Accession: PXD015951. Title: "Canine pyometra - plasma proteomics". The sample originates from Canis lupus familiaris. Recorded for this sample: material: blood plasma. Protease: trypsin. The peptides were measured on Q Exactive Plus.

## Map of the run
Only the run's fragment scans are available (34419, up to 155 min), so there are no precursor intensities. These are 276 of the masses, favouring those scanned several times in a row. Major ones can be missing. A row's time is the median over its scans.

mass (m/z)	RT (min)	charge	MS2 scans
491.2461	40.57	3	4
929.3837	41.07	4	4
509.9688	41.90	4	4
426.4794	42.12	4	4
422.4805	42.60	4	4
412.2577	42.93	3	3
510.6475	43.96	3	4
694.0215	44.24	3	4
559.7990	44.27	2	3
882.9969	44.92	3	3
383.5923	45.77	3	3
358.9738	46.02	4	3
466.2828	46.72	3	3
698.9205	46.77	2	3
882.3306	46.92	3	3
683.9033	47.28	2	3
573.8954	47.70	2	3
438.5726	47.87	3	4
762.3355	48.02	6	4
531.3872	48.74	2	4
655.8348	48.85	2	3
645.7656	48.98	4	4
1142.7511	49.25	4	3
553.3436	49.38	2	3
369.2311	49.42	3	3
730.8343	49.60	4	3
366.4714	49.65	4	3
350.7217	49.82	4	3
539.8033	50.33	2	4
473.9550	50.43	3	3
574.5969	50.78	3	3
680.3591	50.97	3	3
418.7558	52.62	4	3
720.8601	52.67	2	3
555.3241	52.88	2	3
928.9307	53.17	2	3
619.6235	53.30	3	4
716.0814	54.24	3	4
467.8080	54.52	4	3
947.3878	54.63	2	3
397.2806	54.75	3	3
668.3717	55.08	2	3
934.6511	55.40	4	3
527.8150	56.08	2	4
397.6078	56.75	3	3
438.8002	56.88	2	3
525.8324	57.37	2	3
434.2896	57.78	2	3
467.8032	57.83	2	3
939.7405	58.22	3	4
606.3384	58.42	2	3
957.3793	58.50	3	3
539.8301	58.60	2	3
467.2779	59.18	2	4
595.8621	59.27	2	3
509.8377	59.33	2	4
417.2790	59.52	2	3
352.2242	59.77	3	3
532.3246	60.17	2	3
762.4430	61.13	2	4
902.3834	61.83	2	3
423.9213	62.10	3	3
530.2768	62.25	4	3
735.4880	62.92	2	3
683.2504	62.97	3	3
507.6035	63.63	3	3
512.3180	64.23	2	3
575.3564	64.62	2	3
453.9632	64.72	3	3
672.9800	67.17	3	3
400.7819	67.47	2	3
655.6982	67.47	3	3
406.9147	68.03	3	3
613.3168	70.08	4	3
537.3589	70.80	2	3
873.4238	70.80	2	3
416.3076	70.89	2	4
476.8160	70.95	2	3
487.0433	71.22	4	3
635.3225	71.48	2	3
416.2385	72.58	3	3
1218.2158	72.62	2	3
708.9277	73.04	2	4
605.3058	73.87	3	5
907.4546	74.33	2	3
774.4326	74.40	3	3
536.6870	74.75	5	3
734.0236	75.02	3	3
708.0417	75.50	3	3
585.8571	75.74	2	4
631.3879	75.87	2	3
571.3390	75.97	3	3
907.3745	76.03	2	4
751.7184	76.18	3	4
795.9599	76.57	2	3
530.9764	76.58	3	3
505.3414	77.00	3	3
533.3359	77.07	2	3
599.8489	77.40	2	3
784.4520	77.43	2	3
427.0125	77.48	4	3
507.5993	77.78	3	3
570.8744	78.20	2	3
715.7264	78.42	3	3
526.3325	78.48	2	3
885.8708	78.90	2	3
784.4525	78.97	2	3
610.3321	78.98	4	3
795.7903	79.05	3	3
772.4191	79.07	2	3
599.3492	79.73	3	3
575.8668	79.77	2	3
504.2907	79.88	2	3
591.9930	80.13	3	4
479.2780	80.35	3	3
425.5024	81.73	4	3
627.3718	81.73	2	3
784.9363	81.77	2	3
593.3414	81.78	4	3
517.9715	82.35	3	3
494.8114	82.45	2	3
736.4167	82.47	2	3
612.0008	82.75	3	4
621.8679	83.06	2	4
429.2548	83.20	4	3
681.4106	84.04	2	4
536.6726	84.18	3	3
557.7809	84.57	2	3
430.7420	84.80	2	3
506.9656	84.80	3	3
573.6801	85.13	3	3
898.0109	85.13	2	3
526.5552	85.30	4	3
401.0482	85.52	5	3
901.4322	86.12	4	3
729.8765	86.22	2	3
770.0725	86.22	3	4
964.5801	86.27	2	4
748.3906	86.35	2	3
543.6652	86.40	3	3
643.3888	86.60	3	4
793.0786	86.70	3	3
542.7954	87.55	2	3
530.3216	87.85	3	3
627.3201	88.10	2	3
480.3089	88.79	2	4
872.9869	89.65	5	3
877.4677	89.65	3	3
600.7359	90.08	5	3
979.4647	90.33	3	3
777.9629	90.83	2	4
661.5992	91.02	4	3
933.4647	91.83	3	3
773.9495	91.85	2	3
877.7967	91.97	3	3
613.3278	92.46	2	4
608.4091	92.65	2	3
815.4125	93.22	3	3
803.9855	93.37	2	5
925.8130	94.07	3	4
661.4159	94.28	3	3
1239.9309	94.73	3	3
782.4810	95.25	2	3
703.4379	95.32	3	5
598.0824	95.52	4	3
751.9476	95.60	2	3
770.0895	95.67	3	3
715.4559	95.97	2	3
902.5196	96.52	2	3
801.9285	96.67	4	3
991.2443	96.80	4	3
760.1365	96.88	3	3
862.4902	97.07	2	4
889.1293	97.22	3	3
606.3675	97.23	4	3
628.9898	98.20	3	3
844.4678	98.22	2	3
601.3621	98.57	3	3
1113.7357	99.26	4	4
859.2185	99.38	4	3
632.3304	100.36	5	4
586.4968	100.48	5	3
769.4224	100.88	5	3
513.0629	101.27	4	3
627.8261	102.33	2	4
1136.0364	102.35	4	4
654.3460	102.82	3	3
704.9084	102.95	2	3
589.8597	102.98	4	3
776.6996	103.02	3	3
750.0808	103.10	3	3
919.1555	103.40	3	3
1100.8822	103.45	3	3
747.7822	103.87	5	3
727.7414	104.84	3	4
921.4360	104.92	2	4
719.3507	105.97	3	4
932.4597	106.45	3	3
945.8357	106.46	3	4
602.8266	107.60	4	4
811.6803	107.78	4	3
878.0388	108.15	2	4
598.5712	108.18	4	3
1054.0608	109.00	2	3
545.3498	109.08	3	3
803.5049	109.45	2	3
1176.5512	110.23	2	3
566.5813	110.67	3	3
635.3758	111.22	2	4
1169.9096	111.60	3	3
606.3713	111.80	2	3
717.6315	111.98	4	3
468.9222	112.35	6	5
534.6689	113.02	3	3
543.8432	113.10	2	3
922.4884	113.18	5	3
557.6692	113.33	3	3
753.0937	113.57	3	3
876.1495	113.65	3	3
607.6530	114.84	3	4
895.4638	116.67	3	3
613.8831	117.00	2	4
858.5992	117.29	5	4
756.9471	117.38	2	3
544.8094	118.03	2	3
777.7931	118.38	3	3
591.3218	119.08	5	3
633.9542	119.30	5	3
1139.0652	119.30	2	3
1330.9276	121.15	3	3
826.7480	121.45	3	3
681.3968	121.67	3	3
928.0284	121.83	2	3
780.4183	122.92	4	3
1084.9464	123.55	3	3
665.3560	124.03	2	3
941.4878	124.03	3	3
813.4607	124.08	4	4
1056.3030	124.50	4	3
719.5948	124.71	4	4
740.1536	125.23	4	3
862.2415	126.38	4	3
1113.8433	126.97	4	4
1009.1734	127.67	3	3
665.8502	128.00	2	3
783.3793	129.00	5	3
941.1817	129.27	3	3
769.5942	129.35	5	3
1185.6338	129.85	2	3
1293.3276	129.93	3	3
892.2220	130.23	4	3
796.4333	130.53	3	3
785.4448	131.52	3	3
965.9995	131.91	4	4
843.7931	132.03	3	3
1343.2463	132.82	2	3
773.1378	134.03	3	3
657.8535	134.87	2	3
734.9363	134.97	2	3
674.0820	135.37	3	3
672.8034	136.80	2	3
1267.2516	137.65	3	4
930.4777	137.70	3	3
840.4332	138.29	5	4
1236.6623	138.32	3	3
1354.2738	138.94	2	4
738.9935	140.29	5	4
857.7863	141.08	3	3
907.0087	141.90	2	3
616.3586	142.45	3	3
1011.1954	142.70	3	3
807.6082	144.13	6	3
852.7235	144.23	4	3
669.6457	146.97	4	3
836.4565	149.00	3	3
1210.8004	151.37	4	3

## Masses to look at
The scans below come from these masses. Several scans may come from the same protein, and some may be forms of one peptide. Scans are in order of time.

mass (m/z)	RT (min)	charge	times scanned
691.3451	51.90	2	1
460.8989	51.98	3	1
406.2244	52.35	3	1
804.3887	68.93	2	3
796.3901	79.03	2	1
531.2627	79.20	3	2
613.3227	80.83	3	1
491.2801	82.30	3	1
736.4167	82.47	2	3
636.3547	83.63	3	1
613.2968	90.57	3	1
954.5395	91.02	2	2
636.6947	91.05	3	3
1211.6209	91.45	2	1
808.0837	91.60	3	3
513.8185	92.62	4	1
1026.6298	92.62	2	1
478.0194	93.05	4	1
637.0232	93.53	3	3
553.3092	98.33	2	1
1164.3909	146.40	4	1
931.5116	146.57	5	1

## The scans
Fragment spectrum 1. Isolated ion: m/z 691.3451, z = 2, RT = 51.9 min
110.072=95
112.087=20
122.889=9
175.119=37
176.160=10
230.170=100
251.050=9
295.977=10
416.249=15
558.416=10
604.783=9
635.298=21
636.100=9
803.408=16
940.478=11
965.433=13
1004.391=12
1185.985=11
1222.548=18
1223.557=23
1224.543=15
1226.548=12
Peak labels: 175.119: y1+ | 635.298: y5+ | 965.433: y8+ | 416.249: b1+ | 803.408: b5+ | 940.478: b6+ | 110.072: H immonium | 112.087: R-NH3 immonium | 230.170: intact tag
Proposed sequence: [TMT6plex]-WC[Carbamidomethyl]AVGHHER picked at isotope +1 (near certain, 99%)
Source protein: a variant or close relative of Serotransferrin (INHCA, A0A8C0TKF4)

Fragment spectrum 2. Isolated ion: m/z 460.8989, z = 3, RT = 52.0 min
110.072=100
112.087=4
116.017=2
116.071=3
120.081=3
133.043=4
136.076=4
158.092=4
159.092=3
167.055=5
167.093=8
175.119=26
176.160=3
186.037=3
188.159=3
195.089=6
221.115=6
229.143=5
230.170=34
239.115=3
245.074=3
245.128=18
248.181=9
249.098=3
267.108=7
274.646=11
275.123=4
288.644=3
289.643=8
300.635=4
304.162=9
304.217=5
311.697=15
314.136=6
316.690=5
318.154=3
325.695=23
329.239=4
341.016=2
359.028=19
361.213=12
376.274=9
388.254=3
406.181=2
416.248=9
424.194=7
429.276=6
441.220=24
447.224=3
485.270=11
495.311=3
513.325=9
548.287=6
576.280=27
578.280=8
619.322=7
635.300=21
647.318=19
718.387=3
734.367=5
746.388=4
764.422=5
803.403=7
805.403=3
Peak labels: 175.119: y1+ | 304.162: y2+ | 441.220: y3+ | 221.115: y3++ | 578.280: y4+ | 289.643: y4++ | 635.300: y5+ | 318.154: y5++ | 734.367: y6+ | 805.403: y7+ | 416.248: b1+ | 576.280: b2+ | 647.318: b3+ | 746.388: b4+ | 803.403: b5+ | 158.092: y1-NH3+ | 424.194: y3-NH3+ | 388.254: a1+ | 548.287: a2+ | 619.322: a3+ | 718.387: a4+ | 167.093: internal GH-CO | 195.089: internal GH | 239.115: internal HE-CO | 249.098: internal HE-H2O | 267.108: internal HE | 275.123: internal HH | 110.072: H immonium | 112.087: R-NH3 immonium | 133.043: C(cam) immonium | 159.092: W immonium | 230.170: intact tag
Proposed sequence: [TMT6plex]-WC[Carbamidomethyl]AVGHHER (near certain, 99%)
Source protein: a variant or close relative of Serotransferrin (INHCA, A0A8C0TKF4)

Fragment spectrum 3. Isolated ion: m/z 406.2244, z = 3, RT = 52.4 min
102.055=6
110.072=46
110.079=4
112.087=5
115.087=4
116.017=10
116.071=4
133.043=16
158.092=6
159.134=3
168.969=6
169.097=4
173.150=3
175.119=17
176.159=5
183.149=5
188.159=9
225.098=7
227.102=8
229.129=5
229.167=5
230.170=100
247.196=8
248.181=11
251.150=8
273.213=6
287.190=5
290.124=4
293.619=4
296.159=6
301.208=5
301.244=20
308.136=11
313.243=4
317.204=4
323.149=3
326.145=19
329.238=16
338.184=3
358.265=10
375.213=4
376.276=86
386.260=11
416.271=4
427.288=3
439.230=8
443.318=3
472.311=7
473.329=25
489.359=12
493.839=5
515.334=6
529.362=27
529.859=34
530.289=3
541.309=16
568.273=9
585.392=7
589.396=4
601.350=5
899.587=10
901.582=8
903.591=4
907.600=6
Peak labels: 376.276: y1+ | 489.359: y2+ | 326.145: b3+ | 439.230: b4+ | 568.273: b5+ | 358.265: y1-H2O+ | 308.136: b3-H2O+ | 338.184: internal SHL | 102.055: E immonium | 110.072: H immonium | 133.043: C(cam) immonium | 230.170: intact tag
Proposed sequence: TSHLEC[Carbamidomethyl]IK[TMT6plex] (near certain, 99%)
Source protein: a variant or close relative of Serotransferrin (INHCA, A0A8C0TKF4)

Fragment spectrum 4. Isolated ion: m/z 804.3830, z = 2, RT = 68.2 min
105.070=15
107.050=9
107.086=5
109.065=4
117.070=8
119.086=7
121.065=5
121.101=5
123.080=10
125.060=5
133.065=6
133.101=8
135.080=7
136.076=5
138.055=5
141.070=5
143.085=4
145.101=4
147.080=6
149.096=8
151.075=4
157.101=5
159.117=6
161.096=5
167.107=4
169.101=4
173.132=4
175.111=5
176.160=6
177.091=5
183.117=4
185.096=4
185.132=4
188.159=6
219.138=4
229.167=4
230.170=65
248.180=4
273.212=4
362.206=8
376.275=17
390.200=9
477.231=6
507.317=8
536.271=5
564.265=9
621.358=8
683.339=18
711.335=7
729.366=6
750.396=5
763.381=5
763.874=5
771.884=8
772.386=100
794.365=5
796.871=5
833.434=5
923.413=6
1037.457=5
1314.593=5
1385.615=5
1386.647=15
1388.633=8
Peak labels: 376.275: y1+ | 507.317: y2+ | 621.358: y3+ | 750.396: y4+ | 390.200: b1+ | 477.231: b2+ | 564.265: b3+ | 711.335: b4+ | 833.434: y5-CH4SO+ | 794.365: b5-CH4SO+ | 923.413: b6-CH4SO+ | 1037.457: b7-CH4SO+ | 362.206: a1+ | 536.271: a3+ | 683.339: a4+ | 772.386: prec-CH4SO++ | 230.170: intact tag
Proposed sequence: [TMT6plex]-C[Carbamidomethyl]SSFM[Oxidation]ENMK[TMT6plex] (very likely, 90%)
Source protein: Serotransferrin (INHCA, A0A8C0TKF4)

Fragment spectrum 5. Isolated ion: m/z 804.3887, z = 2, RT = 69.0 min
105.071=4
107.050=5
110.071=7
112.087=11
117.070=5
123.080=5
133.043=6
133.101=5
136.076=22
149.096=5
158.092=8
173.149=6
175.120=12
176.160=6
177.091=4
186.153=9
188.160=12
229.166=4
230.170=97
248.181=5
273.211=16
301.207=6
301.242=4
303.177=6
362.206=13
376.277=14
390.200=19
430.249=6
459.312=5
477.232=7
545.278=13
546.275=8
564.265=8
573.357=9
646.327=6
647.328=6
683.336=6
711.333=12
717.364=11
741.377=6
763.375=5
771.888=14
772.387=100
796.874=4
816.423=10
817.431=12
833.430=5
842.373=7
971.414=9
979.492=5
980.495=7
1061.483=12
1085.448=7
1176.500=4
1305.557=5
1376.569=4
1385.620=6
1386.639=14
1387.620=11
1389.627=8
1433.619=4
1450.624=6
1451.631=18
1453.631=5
Same precursor as scan 4. A modification may sit on another residue here, which would move the fragments between the two sites. The peaks in common include that scan's b1+, b2+, b3+, b4+ and y1+.
Peak labels: 376.277: y1+ | 390.200: b1+ | 477.232: b2+ | 564.265: b3+ | 711.333: b4+ | 842.373: b5+ | 971.414: b6+ | 1085.448: b7+ | 459.312: y2-CH4SO+ | 573.357: y3-CH4SO+ | 362.206: a1+ | 683.336: a4+ | 772.387: prec-CH4SO++ | 133.043: C(cam) immonium | 230.170: intact tag
Proposed sequence: [TMT6plex]-C[Carbamidomethyl]SSFMENM[Oxidation]K[TMT6plex] (very likely, 90%)
Source protein: Serotransferrin (INHCA, A0A8C0TKF4)

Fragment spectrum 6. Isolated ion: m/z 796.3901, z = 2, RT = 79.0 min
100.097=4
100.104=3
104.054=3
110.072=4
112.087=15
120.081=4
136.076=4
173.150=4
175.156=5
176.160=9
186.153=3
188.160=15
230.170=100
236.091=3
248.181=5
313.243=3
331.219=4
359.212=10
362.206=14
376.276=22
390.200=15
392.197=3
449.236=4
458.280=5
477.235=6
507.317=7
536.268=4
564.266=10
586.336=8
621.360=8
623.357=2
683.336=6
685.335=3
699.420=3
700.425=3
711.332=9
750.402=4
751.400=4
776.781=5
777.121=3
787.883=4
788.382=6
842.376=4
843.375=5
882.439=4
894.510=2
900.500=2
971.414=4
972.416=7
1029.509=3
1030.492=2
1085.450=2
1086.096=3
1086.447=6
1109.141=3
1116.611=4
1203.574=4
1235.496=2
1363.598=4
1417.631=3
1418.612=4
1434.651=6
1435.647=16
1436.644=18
Against scan 4, the neutral mass is about 15.99 Da lighter. Shared peaks include scan 4's b1+, b2+, b3+, b4+, y1+, y2+, y3+ and y4+.
Peak labels: 376.276: y1+ | 507.317: y2+ | 621.360: y3+ | 750.402: y4+ | 390.200: b1+ | 477.235: b2+ | 564.266: b3+ | 711.332: b4+ | 842.376: b5+ | 971.414: b6+ | 1085.450: b7+ | 362.206: a1+ | 449.236: a2+ | 536.268: a3+ | 683.336: a4+ | 787.883: prec-NH3++ | 104.054: M immonium | 120.081: F immonium | 230.170: intact tag | 788.382: prec-NH3++ 13C
Proposed sequence: [TMT6plex]-C[Carbamidomethyl]SSFMENMK[TMT6plex] (near certain, 99%)
Source protein: Serotransferrin (INHCA, A0A8C0TKF4)

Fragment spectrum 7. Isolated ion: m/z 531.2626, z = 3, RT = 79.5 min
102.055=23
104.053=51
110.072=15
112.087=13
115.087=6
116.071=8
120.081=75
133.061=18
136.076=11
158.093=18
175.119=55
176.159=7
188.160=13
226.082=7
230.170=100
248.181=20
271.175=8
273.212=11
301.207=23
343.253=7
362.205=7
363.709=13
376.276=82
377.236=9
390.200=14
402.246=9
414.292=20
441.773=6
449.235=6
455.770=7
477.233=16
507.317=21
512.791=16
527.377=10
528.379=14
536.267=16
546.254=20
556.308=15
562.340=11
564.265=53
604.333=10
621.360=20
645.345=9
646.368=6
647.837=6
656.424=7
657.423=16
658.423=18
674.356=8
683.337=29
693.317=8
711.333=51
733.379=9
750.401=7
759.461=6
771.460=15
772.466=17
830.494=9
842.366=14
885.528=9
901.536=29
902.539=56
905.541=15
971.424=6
Same neutral mass as scan 6, in a different charge state and at about the same time. The peaks in common include scan 6's b3+, b4+, b5+, b6+, y1+, y2+, y3+ and y4+.
Peak labels: 376.276: y1+ | 507.317: y2+ | 621.360: y3+ | 750.401: y4+ | 390.200: b1+ | 477.233: b2+ | 564.265: b3+ | 711.333: b4+ | 842.366: b5+ | 971.424: b6+ | 604.333: y3-NH3+ | 733.379: y4-NH3+ | 546.254: b3-H2O+ | 693.317: b4-H2O+ | 362.205: a1+ | 449.235: a2+ | 536.267: a3+ | 683.337: a4+ | 102.055: E immonium | 104.053: M immonium | 120.081: F immonium | 230.170: intact tag
Proposed sequence: [TMT6plex]-C[Carbamidomethyl]SSFMENMK[TMT6plex] (near certain, 99%)
Source protein: Serotransferrin (INHCA, A0A8C0TKF4)

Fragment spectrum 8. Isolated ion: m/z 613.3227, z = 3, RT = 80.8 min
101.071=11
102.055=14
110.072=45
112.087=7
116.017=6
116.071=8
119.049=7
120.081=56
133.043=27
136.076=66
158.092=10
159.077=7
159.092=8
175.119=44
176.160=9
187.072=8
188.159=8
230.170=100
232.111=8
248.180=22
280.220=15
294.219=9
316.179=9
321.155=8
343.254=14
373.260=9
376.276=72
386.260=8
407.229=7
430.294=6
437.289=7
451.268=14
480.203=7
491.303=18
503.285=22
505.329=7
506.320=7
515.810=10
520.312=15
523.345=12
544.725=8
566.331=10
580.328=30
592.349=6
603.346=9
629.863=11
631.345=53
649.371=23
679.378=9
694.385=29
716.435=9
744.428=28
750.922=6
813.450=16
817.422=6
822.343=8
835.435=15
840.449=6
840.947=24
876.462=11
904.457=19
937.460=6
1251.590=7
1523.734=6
Peak labels: 376.276: y1+ | 491.303: y2+ | 592.349: y3+ | 649.371: y4+ | 835.435: y6+ | 343.254: b1+ | 503.285: b2+ | 631.345: b3+ | 744.428: b4+ | 904.457: b5+ | 817.422: y6-H2O+ | 603.346: a3+ | 716.435: a4+ | 876.462: a5+ | 101.071: Q immonium | 102.055: E immonium | 133.043: C(cam) immonium | 230.170: intact tag
Proposed sequence: [TMT6plex]-LC[Carbamidomethyl]QLC[Carbamidomethyl]VGEGTDK[TMT6plex] (near certain, 99%)
Source protein: a variant or close relative of Serotransferrin (INHCA, A0A8C0TKF4)

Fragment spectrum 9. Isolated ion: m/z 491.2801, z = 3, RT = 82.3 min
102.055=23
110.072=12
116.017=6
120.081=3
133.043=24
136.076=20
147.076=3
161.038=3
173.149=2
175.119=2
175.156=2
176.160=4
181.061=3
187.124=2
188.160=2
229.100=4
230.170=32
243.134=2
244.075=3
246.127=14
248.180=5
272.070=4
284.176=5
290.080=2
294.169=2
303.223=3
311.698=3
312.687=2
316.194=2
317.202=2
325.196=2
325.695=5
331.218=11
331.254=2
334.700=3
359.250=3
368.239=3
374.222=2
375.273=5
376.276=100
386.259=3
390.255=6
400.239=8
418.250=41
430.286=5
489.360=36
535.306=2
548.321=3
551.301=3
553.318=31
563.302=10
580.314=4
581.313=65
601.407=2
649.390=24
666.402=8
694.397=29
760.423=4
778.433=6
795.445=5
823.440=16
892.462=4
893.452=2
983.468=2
Peak labels: 376.276: y1+ | 489.360: y2+ | 649.390: y3+ | 325.196: y3++ | 778.433: y4+ | 331.218: b1+ | 418.250: b2+ | 581.313: b3+ | 694.397: b4+ | 823.440: b5+ | 983.468: b6+ | 359.250: y1-NH3+ | 760.423: y4-H2O+ | 400.239: b2-H2O+ | 563.302: b3-H2O+ | 303.223: a1+ | 390.255: a2+ | 553.318: a3+ | 666.402: a4+ | 795.445: a5+ | 243.134: internal LE | 272.070: internal EC[Carbamidomethyl]-H2O | 290.080: internal EC[Carbamidomethyl] | 102.055: E immonium | 133.043: C(cam) immonium | 136.076: Y immonium | 230.170: intact tag
Proposed sequence: [TMT6plex]-TSYLEC[Carbamidomethyl]IK[TMT6plex] (near certain, 99%)
Source protein: Serotransferrin (INHCA, A0A8C0TKF4)

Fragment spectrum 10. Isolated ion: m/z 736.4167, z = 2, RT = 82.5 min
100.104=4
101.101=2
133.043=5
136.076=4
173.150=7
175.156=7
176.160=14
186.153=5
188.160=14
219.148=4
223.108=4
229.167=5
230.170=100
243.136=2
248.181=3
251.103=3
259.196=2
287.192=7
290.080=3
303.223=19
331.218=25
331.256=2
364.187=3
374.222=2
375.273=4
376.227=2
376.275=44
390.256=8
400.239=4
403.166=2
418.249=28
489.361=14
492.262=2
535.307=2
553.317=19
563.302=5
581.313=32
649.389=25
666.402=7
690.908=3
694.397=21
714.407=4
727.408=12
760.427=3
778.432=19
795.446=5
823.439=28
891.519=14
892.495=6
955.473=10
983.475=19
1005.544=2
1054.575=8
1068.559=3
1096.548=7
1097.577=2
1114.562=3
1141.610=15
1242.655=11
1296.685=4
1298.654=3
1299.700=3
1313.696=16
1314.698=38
The same neutral mass as scan 9, at another charge and at about the same time. Shared peaks include that scan's b3+, b4+, b5+, b6+, y1+, y2+, y3+ and y4+.
Peak labels: 376.275: y1+ | 489.361: y2+ | 649.389: y3+ | 778.432: y4+ | 891.519: y5+ | 1054.575: y6+ | 1141.610: y7+ | 331.218: b1+ | 418.249: b2+ | 581.313: b3+ | 694.397: b4+ | 823.439: b5+ | 983.475: b6+ | 1096.548: b7+ | 760.427: y4-H2O+ | 400.239: b2-H2O+ | 563.302: b3-H2O+ | 303.223: a1+ | 390.256: a2+ | 553.317: a3+ | 666.402: a4+ | 795.446: a5+ | 955.473: a6+ | 1068.559: a7+ | 727.408: prec-H2O++ | 223.108: internal SY-CO | 243.136: internal LE | 251.103: internal SY | 290.080: internal EC[Carbamidomethyl] | 364.187: internal SYL | 403.166: internal LEC[Carbamidomethyl] | 133.043: C(cam) immonium | 136.076: Y immonium | 230.170: intact tag
Proposed sequence: [TMT6plex]-TSYLEC[Carbamidomethyl]IK[TMT6plex] (near certain, 99%)
Source protein: Serotransferrin (INHCA, A0A8C0TKF4)

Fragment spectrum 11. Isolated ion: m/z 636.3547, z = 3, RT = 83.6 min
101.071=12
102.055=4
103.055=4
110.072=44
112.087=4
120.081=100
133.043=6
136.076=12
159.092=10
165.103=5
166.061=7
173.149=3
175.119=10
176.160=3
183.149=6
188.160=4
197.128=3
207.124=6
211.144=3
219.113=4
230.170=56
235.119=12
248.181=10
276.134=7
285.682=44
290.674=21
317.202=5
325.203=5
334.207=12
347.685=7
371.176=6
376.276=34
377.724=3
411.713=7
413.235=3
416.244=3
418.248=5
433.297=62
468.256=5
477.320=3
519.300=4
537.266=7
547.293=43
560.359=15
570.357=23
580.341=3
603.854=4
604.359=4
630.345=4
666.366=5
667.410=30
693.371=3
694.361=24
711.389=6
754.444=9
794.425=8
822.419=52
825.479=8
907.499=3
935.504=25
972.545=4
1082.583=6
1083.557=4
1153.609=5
Peak labels: 376.276: y1+ | 433.297: y2+ | 570.357: y3+ | 285.682: y3++ | 667.410: y4+ | 334.207: y4++ | 754.444: y5+ | 377.724: y5++ | 825.479: y6+ | 972.545: y7+ | 317.202: b1+ | 418.248: b2+ | 547.293: b3+ | 694.361: b4+ | 822.419: b5+ | 935.504: b6+ | 1153.609: b8+ | 519.300: a3+ | 666.366: a4+ | 794.425: a5+ | 630.345: prec-H2O+++ | 207.124: internal PH-CO | 219.113: internal FA | 235.119: internal PH | 276.134: internal FQ | 101.071: Q immonium | 102.055: E immonium | 110.072: H immonium | 120.081: F immonium | 230.170: intact tag
Proposed sequence: [TMT6plex]-STEFQLFASPHGK[TMT6plex] (near certain, 99%)
Source protein: a variant or close relative of Serotransferrin (INHCA, A0A8C0TKF4)

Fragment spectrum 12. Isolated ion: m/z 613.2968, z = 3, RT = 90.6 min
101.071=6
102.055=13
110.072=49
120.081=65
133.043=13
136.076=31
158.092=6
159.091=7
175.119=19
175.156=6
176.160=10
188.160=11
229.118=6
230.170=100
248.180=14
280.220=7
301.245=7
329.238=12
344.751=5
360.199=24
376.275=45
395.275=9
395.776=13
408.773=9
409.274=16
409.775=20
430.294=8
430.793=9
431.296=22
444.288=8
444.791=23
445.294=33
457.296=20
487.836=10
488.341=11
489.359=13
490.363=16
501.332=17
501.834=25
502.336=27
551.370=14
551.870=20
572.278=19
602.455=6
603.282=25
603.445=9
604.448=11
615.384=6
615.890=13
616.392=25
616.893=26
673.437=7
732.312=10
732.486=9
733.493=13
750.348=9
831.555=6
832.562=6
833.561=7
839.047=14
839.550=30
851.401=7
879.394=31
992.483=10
Peak labels: 175.119: y1+ | 360.199: y3+ | 572.278: y5+ | 732.312: y6+ | 603.282: b3+ | 750.348: b4+ | 879.394: b5+ | 992.483: b6+ | 158.092: y1-NH3+ | 851.401: a5+ | 101.071: Q immonium | 102.055: E immonium | 120.081: F immonium | 133.043: C(cam) immonium | 230.170: intact tag
Proposed sequence: [TMT6plex]-EEDFELLC[Carbamidomethyl]PDGQR picked at isotope +1 (near certain, 99%)
Source protein: a variant or close relative of Serotransferrin (INHCA, A0A8C0TKF4)

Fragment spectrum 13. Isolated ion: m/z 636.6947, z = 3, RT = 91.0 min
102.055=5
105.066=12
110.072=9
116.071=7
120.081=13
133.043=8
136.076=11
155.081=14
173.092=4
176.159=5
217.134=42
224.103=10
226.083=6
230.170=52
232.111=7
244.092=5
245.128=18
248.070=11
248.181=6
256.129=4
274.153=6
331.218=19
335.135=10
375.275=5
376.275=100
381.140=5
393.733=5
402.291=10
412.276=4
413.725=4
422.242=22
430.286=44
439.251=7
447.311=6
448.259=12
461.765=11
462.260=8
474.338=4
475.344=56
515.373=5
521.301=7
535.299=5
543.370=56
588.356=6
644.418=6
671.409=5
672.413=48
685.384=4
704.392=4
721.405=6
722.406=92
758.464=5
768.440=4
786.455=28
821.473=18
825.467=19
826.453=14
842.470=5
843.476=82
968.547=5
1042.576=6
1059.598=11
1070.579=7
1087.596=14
Peak labels: 376.275: y1+ | 475.344: y2+ | 722.406: y4+ | 821.473: y5+ | 968.547: y6+ | 331.218: b1+ | 430.286: b2+ | 543.370: b3+ | 672.413: b4+ | 786.455: b5+ | 843.476: b6+ | 1087.596: b8+ | 704.392: y4-H2O+ | 412.276: b2-H2O+ | 768.440: b5-H2O+ | 825.467: b6-H2O+ | 826.453: b6-NH3+ | 1070.579: b8-NH3+ | 402.291: a2+ | 515.373: a3+ | 644.418: a4+ | 758.464: a5+ | 1059.598: a8+ | 155.081: internal GP | 217.134: internal PF-CO | 226.083: internal EN-H2O | 244.092: internal EN | 245.128: internal PF | 248.070: internal SC[Carbamidomethyl] | 102.055: E immonium | 120.081: F immonium | 133.043: C(cam) immonium | 230.170: intact tag
Proposed sequence: [TMT6plex]-TVLENGPFVSC[Carbamidomethyl]VK[TMT6plex] (near certain, 99%)
Source protein: Serotransferrin (INHCA, A0A8C0TKF4)

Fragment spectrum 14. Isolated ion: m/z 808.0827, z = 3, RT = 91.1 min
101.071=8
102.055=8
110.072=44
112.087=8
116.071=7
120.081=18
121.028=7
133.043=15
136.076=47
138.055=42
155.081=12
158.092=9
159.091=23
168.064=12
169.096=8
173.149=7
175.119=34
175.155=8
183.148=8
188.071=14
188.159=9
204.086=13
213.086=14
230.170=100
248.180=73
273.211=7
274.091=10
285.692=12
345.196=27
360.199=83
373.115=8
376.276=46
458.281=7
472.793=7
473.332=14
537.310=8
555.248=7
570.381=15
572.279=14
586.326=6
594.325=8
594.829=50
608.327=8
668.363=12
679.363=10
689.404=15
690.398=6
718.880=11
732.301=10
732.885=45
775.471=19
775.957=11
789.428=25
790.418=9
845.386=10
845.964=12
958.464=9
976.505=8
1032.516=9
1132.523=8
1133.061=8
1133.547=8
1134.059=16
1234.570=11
Peak labels: 175.119: y1+ | 360.199: y3+ | 572.279: y5+ | 732.301: y6+ | 845.386: y7+ | 958.464: y8+ | 1234.570: y10+ | 345.196: b1+ | 458.281: b2+ | 472.793: b4++ | 537.310: b5++ | 594.829: b6++ | 668.363: b7++ | 732.885: b8++ | 789.428: b9++ | 845.964: b10++ | 158.092: y1-NH3+ | 555.248: y5-NH3+ | 373.115: internal C[Carbamidomethyl]PD | 101.071: Q immonium | 102.055: E immonium | 112.087: R-NH3 immonium | 120.081: F immonium | 133.043: C(cam) immonium | 230.170: intact tag
Proposed sequence: [TMT6plex]-DLK[TMT6plex]EEDFELLC[Carbamidomethyl]PDGQR (near certain, 99%)
Source protein: a variant or close relative of Serotransferrin (INHCA, A0A8C0TKF4)

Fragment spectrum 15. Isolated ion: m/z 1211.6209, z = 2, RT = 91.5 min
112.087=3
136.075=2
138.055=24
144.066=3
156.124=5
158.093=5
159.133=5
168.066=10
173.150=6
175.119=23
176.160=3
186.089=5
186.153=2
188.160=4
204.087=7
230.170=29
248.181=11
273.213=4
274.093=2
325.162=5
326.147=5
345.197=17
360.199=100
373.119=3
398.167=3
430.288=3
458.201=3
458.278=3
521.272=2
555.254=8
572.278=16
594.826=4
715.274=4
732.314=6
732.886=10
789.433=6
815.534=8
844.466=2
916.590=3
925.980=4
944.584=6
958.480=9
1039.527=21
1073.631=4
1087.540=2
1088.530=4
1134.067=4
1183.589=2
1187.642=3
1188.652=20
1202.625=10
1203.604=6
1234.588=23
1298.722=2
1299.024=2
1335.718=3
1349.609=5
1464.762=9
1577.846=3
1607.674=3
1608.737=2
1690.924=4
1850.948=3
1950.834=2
Same neutral mass as scan 14, in a different charge state and at about the same time. Shared peaks include that scan's b8++, b9++, y1+, y3+, y5+, y6+, y8+ and y10+.
Peak labels: 175.119: y1+ | 360.199: y3+ | 572.278: y5+ | 732.314: y6+ | 958.480: y8+ | 1234.588: y10+ | 1349.609: y11+ | 1039.527: y15++ | 345.197: b1+ | 458.278: b2+ | 815.534: b3+ | 944.584: b4+ | 1073.631: b5+ | 1188.652: b6+ | 1335.718: b7+ | 1464.762: b8+ | 732.886: b8++ | 1577.846: b9+ | 789.433: b9++ | 1690.924: b10+ | 1850.948: b11+ | 925.980: b11++ | 158.093: y1-NH3+ | 458.201: y4-NH3+ | 555.254: y5-NH3+ | 715.274: y6-NH3+ | 430.288: a2+ | 916.590: a4+ | 1202.625: prec-H2O++ | 186.089: internal GQ | 373.119: internal C[Carbamidomethyl]PD | 398.167: internal PDGQ | 112.087: R-NH3 immonium | 230.170: intact tag
Proposed sequence: [TMT6plex]-DLK[TMT6plex]EEDFELLC[Carbamidomethyl]PDGQR (near certain, 99%)
Source protein: a variant or close relative of Serotransferrin (INHCA, A0A8C0TKF4)

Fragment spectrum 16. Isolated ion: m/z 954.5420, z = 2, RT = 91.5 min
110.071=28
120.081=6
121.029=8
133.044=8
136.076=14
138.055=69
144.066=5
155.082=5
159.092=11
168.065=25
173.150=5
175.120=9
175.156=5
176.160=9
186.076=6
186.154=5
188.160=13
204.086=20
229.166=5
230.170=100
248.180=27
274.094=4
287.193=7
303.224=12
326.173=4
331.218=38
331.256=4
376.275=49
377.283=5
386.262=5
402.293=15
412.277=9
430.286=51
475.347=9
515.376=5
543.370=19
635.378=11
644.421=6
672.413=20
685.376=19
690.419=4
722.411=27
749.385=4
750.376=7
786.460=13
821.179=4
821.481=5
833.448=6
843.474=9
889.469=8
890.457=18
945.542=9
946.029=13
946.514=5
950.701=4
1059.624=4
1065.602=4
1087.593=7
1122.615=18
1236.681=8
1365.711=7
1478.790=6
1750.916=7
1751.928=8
The same neutral mass as scan 13, in a different charge state and at about the same time. Shared peaks include scan 13's b4+, b5+, b6+, b8+, y1+, y2+, y4+ and y5+.
Peak labels: 376.275: y1+ | 475.347: y2+ | 635.378: y3+ | 722.411: y4+ | 821.481: y5+ | 1065.602: y7+ | 1122.615: y8+ | 1236.681: y9+ | 1365.711: y10+ | 1478.790: y11+ | 331.218: b1+ | 430.286: b2+ | 543.370: b3+ | 672.413: b4+ | 786.460: b5+ | 843.474: b6+ | 1087.593: b8+ | 412.277: b2-H2O+ | 303.224: a1+ | 402.293: a2+ | 515.376: a3+ | 644.421: a4+ | 945.542: prec-H2O++ | 946.029: prec-NH3++ | 155.082: internal GP | 120.081: F immonium | 133.044: C(cam) immonium | 230.170: intact tag
Proposed sequence: [TMT6plex]-TVLENGPFVSC[Carbamidomethyl]VK[TMT6plex] (near certain, 99%)
Source protein: Serotransferrin (INHCA, A0A8C0TKF4)

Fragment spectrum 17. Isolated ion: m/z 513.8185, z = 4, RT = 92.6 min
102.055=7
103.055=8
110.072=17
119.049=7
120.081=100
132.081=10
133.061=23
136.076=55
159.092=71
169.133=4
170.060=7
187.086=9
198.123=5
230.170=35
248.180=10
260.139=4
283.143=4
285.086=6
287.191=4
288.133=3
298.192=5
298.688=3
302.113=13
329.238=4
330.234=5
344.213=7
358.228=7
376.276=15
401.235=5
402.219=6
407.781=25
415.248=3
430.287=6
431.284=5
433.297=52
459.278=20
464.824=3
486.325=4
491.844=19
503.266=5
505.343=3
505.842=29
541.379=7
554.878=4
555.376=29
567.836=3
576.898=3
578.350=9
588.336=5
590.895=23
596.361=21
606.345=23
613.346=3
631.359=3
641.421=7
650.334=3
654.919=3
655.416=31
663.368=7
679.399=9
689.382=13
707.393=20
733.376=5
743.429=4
Peak labels: 376.276: y1+ | 433.297: y2+ | 596.361: y3+ | 743.429: y4+ | 344.213: b1+ | 407.781: b3++ | 505.842: b5++ | 555.376: b6++ | 590.895: b7++ | 655.416: b8++ | 578.350: y3-H2O+ | 102.055: E immonium | 120.081: F immonium | 136.076: Y immonium | 230.170: intact tag
Proposed sequence: [TMT6plex]-NLK[TMT6plex]PVVAEFYGK[TMT6plex] (near certain, 99%)
Source protein: Serotransferrin (INHCA, A0A8C0TKF4)

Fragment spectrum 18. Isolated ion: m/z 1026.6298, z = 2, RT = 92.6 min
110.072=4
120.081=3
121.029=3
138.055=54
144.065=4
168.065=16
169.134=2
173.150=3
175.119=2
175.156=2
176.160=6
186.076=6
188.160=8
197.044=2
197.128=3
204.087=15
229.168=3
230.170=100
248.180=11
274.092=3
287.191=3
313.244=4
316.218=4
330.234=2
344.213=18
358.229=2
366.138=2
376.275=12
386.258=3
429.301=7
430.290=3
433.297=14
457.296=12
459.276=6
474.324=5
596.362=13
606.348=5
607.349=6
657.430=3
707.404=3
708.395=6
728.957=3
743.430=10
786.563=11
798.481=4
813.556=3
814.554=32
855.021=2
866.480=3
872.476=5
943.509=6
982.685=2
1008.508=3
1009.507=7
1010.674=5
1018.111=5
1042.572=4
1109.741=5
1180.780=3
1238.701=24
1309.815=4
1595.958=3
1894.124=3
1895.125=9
The same neutral mass as scan 17, in a different charge state and at about the same time. Recurring here: scan 17's b1+, y1+, y2+, y3+ and y4+.
Peak labels: 376.275: y1+ | 433.297: y2+ | 596.362: y3+ | 743.430: y4+ | 872.476: y5+ | 943.509: y6+ | 1042.572: y7+ | 1238.701: y9+ | 1595.958: y10+ | 798.481: y10++ | 855.021: y11++ | 344.213: b1+ | 457.296: b2+ | 814.554: b3+ | 1010.674: b5+ | 1109.741: b6+ | 1180.780: b7+ | 1309.815: b8+ | 728.957: b9++ | 316.218: a1+ | 429.301: a2+ | 786.563: a3+ | 982.685: a5+ | 1018.111: prec-NH3++ | 120.081: F immonium | 230.170: intact tag
Proposed sequence: [TMT6plex]-NLK[TMT6plex]PVVAEFYGK[TMT6plex] (near certain, 99%)
Source protein: Serotransferrin (INHCA, A0A8C0TKF4)

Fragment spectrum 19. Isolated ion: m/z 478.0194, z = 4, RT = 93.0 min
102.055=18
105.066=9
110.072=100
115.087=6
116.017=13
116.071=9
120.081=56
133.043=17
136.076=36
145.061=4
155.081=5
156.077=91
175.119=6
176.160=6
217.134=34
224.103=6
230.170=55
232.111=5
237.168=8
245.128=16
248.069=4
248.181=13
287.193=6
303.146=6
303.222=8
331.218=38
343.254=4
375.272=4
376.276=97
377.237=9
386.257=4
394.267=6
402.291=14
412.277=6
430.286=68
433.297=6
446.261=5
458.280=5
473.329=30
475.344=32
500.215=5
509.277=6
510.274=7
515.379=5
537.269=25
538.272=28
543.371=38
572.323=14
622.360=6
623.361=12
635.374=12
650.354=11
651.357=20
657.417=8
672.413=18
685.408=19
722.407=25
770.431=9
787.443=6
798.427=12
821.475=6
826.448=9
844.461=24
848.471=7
Compared with scan 16, this peptide measures about 0.98 Da heavier. Shared peaks include scan 16's b2+, b3+, b4+, y1+, y2+, y3+, y4+ and y5+. Shifted by that mass: scan 16's b5+ to 787.443, b6+ to 844.461.
Peak labels: 376.276: y1+ | 475.344: y2+ | 635.374: y3+ | 722.407: y4+ | 821.475: y5+ | 331.218: b1+ | 430.286: b2+ | 543.371: b3+ | 672.413: b4+ | 787.443: b5+ | 844.461: b6+ | 412.277: b2-H2O+ | 826.448: b6-H2O+ | 303.222: a1+ | 402.291: a2+ | 515.379: a3+ | 102.055: E immonium | 120.081: F immonium | 133.043: C(cam) immonium | 230.170: intact tag
Proposed sequence: [TMT6plex]-TVLEN[Deamidated]GPFVSC[Carbamidomethyl]VK[TMT6plex] (near certain, 99%)
Source protein: Serotransferrin (INHCA, A0A8C0TKF4)

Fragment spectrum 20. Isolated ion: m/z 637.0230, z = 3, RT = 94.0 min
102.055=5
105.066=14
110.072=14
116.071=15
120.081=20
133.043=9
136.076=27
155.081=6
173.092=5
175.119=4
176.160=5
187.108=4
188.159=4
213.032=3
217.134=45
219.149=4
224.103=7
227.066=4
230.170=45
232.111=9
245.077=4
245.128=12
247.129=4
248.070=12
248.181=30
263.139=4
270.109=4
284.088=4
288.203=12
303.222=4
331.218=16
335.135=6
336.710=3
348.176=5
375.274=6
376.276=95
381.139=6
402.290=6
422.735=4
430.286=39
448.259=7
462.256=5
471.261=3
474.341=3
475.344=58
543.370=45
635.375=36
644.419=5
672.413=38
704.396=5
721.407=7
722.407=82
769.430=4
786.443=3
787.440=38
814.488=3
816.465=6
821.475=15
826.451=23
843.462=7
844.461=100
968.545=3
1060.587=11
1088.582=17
Same neutral mass as scan 19, in a different charge state. Recurring here: that scan's b4+, b5+, b6+, y1+, y2+, y3+, y4+ and y5+.
Peak labels: 376.276: y1+ | 475.344: y2+ | 635.375: y3+ | 722.407: y4+ | 821.475: y5+ | 968.545: y6+ | 331.218: b1+ | 430.286: b2+ | 543.370: b3+ | 672.413: b4+ | 787.440: b5+ | 844.461: b6+ | 1088.582: b8+ | 704.396: y4-H2O+ | 769.430: b5-H2O+ | 826.451: b6-H2O+ | 303.222: a1+ | 402.290: a2+ | 644.419: a4+ | 816.465: a6+ | 1060.587: a8+ | 155.081: internal GP | 187.108: internal VS | 217.134: internal PF-CO | 227.066: internal EN[Deamidated]-H2O | 245.077: internal EN[Deamidated] | 245.128: internal PF | 248.070: internal SC[Carbamidomethyl] | 270.109: internal N[Deamidated]GP | 102.055: E immonium | 120.081: F immonium | 133.043: C(cam) immonium | 230.170: intact tag
Proposed sequence: [TMT6plex]-TVLEN[Deamidated]GPFVSC[Carbamidomethyl]VK[TMT6plex] (near certain, 99%)
Source protein: Serotransferrin (INHCA, A0A8C0TKF4)

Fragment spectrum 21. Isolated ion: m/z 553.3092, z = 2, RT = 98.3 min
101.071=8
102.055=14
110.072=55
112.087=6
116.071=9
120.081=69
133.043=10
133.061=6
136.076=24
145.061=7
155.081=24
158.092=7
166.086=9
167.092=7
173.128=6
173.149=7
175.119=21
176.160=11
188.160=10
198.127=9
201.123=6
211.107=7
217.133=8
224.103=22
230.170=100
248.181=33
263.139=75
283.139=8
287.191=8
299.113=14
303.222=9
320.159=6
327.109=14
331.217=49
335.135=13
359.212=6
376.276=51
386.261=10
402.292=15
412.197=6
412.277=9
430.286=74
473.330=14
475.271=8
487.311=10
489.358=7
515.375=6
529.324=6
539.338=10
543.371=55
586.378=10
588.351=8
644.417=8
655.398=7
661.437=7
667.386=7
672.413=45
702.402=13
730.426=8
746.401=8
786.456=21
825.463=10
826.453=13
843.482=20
Compared with scan 13, the neutral mass is about 802.46 Da lighter. The peaks in common include scan 13's b1+, b2+, b3+, b4+, b5+ and b6+. Moved by the same mass: scan 13's y6+ to 166.086 (y1+ here).
Peak labels: 166.086: y1+ | 263.139: y2+ | 320.159: y3+ | 331.217: b1+ | 430.286: b2+ | 543.371: b3+ | 672.413: b4+ | 786.456: b5+ | 843.482: b6+ | 412.277: b2-H2O+ | 825.463: b6-H2O+ | 826.453: b6-NH3+ | 303.222: a1+ | 402.292: a2+ | 515.375: a3+ | 644.417: a4+ | 155.081: internal GP | 102.055: E immonium | 120.081: F immonium | 230.170: intact tag
Proposed sequence: [TMT6plex]-TVLENGPF (near certain, 99%)
Source protein: Serotransferrin (INHCA, A0A8C0TKF4)

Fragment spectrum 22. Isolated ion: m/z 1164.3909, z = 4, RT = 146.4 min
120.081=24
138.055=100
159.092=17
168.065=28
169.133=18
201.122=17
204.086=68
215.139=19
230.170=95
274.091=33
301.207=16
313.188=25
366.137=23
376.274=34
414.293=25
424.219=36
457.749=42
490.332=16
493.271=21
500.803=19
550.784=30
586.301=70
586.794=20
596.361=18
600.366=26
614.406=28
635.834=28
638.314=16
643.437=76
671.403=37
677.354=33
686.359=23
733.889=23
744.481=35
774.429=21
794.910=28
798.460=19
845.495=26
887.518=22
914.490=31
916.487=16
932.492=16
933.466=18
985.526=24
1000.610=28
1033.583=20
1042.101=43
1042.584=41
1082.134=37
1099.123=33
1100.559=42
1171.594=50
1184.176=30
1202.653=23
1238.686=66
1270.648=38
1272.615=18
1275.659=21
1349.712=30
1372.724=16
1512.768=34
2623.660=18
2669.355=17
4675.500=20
Peak labels: 376.274: y1+ | 596.361: y3+ | 1042.584: y7+ | 1238.686: y9+ | 1042.101: y14++ | 1099.123: y15++ | 1184.176: y17++ | 301.207: b1+ | 414.293: b2+ | 600.366: b3+ | 671.403: b4+ | 914.490: b6+ | 985.526: b7+ | 1100.559: b8+ | 1171.594: b9+ | 1270.648: b10+ | 1033.583: y14-NH3++ | 120.081: F immonium | 159.092: W immonium | 230.170: intact tag
Proposed sequence: [TMT6plex]-AIWANEADAVTLDAGLVFEAGLNPYNLK[TMT6plex]PVVAEFYGK[TMT6plex] picked at isotope +1 (very likely, 90%)
Source protein: Serotransferrin (INHCA, A0A8C0TKF4)

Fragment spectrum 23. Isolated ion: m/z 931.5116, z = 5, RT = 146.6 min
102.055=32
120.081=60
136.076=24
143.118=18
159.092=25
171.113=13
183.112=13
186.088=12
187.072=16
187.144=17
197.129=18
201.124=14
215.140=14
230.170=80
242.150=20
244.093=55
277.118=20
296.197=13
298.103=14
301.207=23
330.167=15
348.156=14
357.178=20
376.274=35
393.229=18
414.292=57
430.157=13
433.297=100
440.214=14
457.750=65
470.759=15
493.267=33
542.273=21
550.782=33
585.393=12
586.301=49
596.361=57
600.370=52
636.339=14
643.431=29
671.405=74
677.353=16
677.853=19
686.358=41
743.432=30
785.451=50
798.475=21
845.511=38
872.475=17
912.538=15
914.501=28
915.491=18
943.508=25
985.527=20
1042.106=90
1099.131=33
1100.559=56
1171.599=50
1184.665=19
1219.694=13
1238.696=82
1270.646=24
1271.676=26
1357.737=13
Compared with scan 18, this peptide measures about 2601.28 Da heavier. Recurring here: scan 18's y1+, y2+, y3+, y4+, y5+, y6+, y9+ and y10++.
Peak labels: 376.274: y1+ | 433.297: y2+ | 596.361: y3+ | 743.432: y4+ | 872.475: y5+ | 943.508: y6+ | 1238.696: y9+ | 798.475: y10++ | 1042.106: y14++ | 1099.131: y15++ | 1219.694: y18++ | 1357.737: y20++ | 301.207: b1+ | 414.292: b2+ | 600.370: b3+ | 671.405: b4+ | 785.451: b5+ | 914.501: b6+ | 985.527: b7+ | 1100.559: b8+ | 1171.599: b9+ | 1270.646: b10+ | 143.118: internal AV-CO | 171.113: internal AV | 183.112: internal VT-H2O | 186.088: internal AN | 187.072: internal AD | 187.144: internal TL-CO | 197.129: internal PV | 201.124: internal VT | 215.140: internal TL | 242.150: internal AGL | 244.093: internal NE | 277.118: internal FE | 296.197: internal PVV | 330.167: internal TLD | 348.156: internal FEA | 357.178: internal ADAV | 430.157: internal NEAD | 585.393: internal NLK[TMT6plex] | 845.511: internal PYNLK[TMT6plex] | 102.055: E immonium | 120.081: F immonium | 136.076: Y immonium | 159.092: W immonium | 230.170: intact tag
Proposed sequence: [TMT6plex]-AIWANEADAVTLDAGLVFEAGLNPYNLK[TMT6plex]PVVAEFYGK[TMT6plex] (near certain, 99%)
Source protein: Serotransferrin (INHCA, A0A8C0TKF4)

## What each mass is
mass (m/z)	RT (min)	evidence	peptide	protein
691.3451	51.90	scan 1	[TMT6plex]-WC[Carbamidomethyl]AVGHHER picked at isotope +1	a variant or close relative of INHCA
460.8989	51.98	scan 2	[TMT6plex]-WC[Carbamidomethyl]AVGHHER	a variant or close relative of INHCA
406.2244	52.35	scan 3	TSHLEC[Carbamidomethyl]IK[TMT6plex]	a variant or close relative of INHCA
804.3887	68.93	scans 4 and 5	[TMT6plex]-C[Carbamidomethyl]SSFM[Oxidation]ENMK[TMT6plex]	INHCA
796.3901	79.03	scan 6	[TMT6plex]-C[Carbamidomethyl]SSFMENMK[TMT6plex]	INHCA
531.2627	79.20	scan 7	[TMT6plex]-C[Carbamidomethyl]SSFMENMK[TMT6plex]	INHCA
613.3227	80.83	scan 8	[TMT6plex]-LC[Carbamidomethyl]QLC[Carbamidomethyl]VGEGTDK[TMT6plex]	a variant or close relative of INHCA
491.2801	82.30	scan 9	[TMT6plex]-TSYLEC[Carbamidomethyl]IK[TMT6plex]	INHCA
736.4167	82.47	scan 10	[TMT6plex]-TSYLEC[Carbamidomethyl]IK[TMT6plex]	INHCA
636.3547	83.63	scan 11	[TMT6plex]-STEFQLFASPHGK[TMT6plex]	a variant or close relative of INHCA
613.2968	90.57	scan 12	[TMT6plex]-EEDFELLC[Carbamidomethyl]PDGQR picked at isotope +1	a variant or close relative of INHCA
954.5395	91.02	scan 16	[TMT6plex]-TVLENGPFVSC[Carbamidomethyl]VK[TMT6plex]	INHCA
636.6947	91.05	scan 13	[TMT6plex]-TVLENGPFVSC[Carbamidomethyl]VK[TMT6plex]	INHCA
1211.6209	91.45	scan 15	[TMT6plex]-DLK[TMT6plex]EEDFELLC[Carbamidomethyl]PDGQR	a variant or close relative of INHCA
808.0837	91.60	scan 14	[TMT6plex]-DLK[TMT6plex]EEDFELLC[Carbamidomethyl]PDGQR	a variant or close relative of INHCA
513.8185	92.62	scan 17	[TMT6plex]-NLK[TMT6plex]PVVAEFYGK[TMT6plex]	INHCA
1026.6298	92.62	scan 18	[TMT6plex]-NLK[TMT6plex]PVVAEFYGK[TMT6plex]	INHCA
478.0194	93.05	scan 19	[TMT6plex]-TVLEN[Deamidated]GPFVSC[Carbamidomethyl]VK[TMT6plex]	INHCA
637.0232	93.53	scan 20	[TMT6plex]-TVLEN[Deamidated]GPFVSC[Carbamidomethyl]VK[TMT6plex]	INHCA
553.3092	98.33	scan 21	[TMT6plex]-TVLENGPF	INHCA
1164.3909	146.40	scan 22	[TMT6plex]-AIWANEADAVTLDAGLVFEAGLNPYNLK[TMT6plex]PVVAEFYGK[TMT6plex] picked at isotope +1	INHCA
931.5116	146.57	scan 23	[TMT6plex]-AIWANEADAVTLDAGLVFEAGLNPYNLK[TMT6plex]PVVAEFYGK[TMT6plex]	INHCA

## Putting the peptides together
- Scans 1, 2, 3, 4, 5, 6, 7, 8, 9, 10, 11, 12, 13, 14, 15, 16, 17, 18, 19, 20, 21, 22 and 23: 12 peptides of Serotransferrin (INHCA, A0A8C0TKF4) or of its close relatives.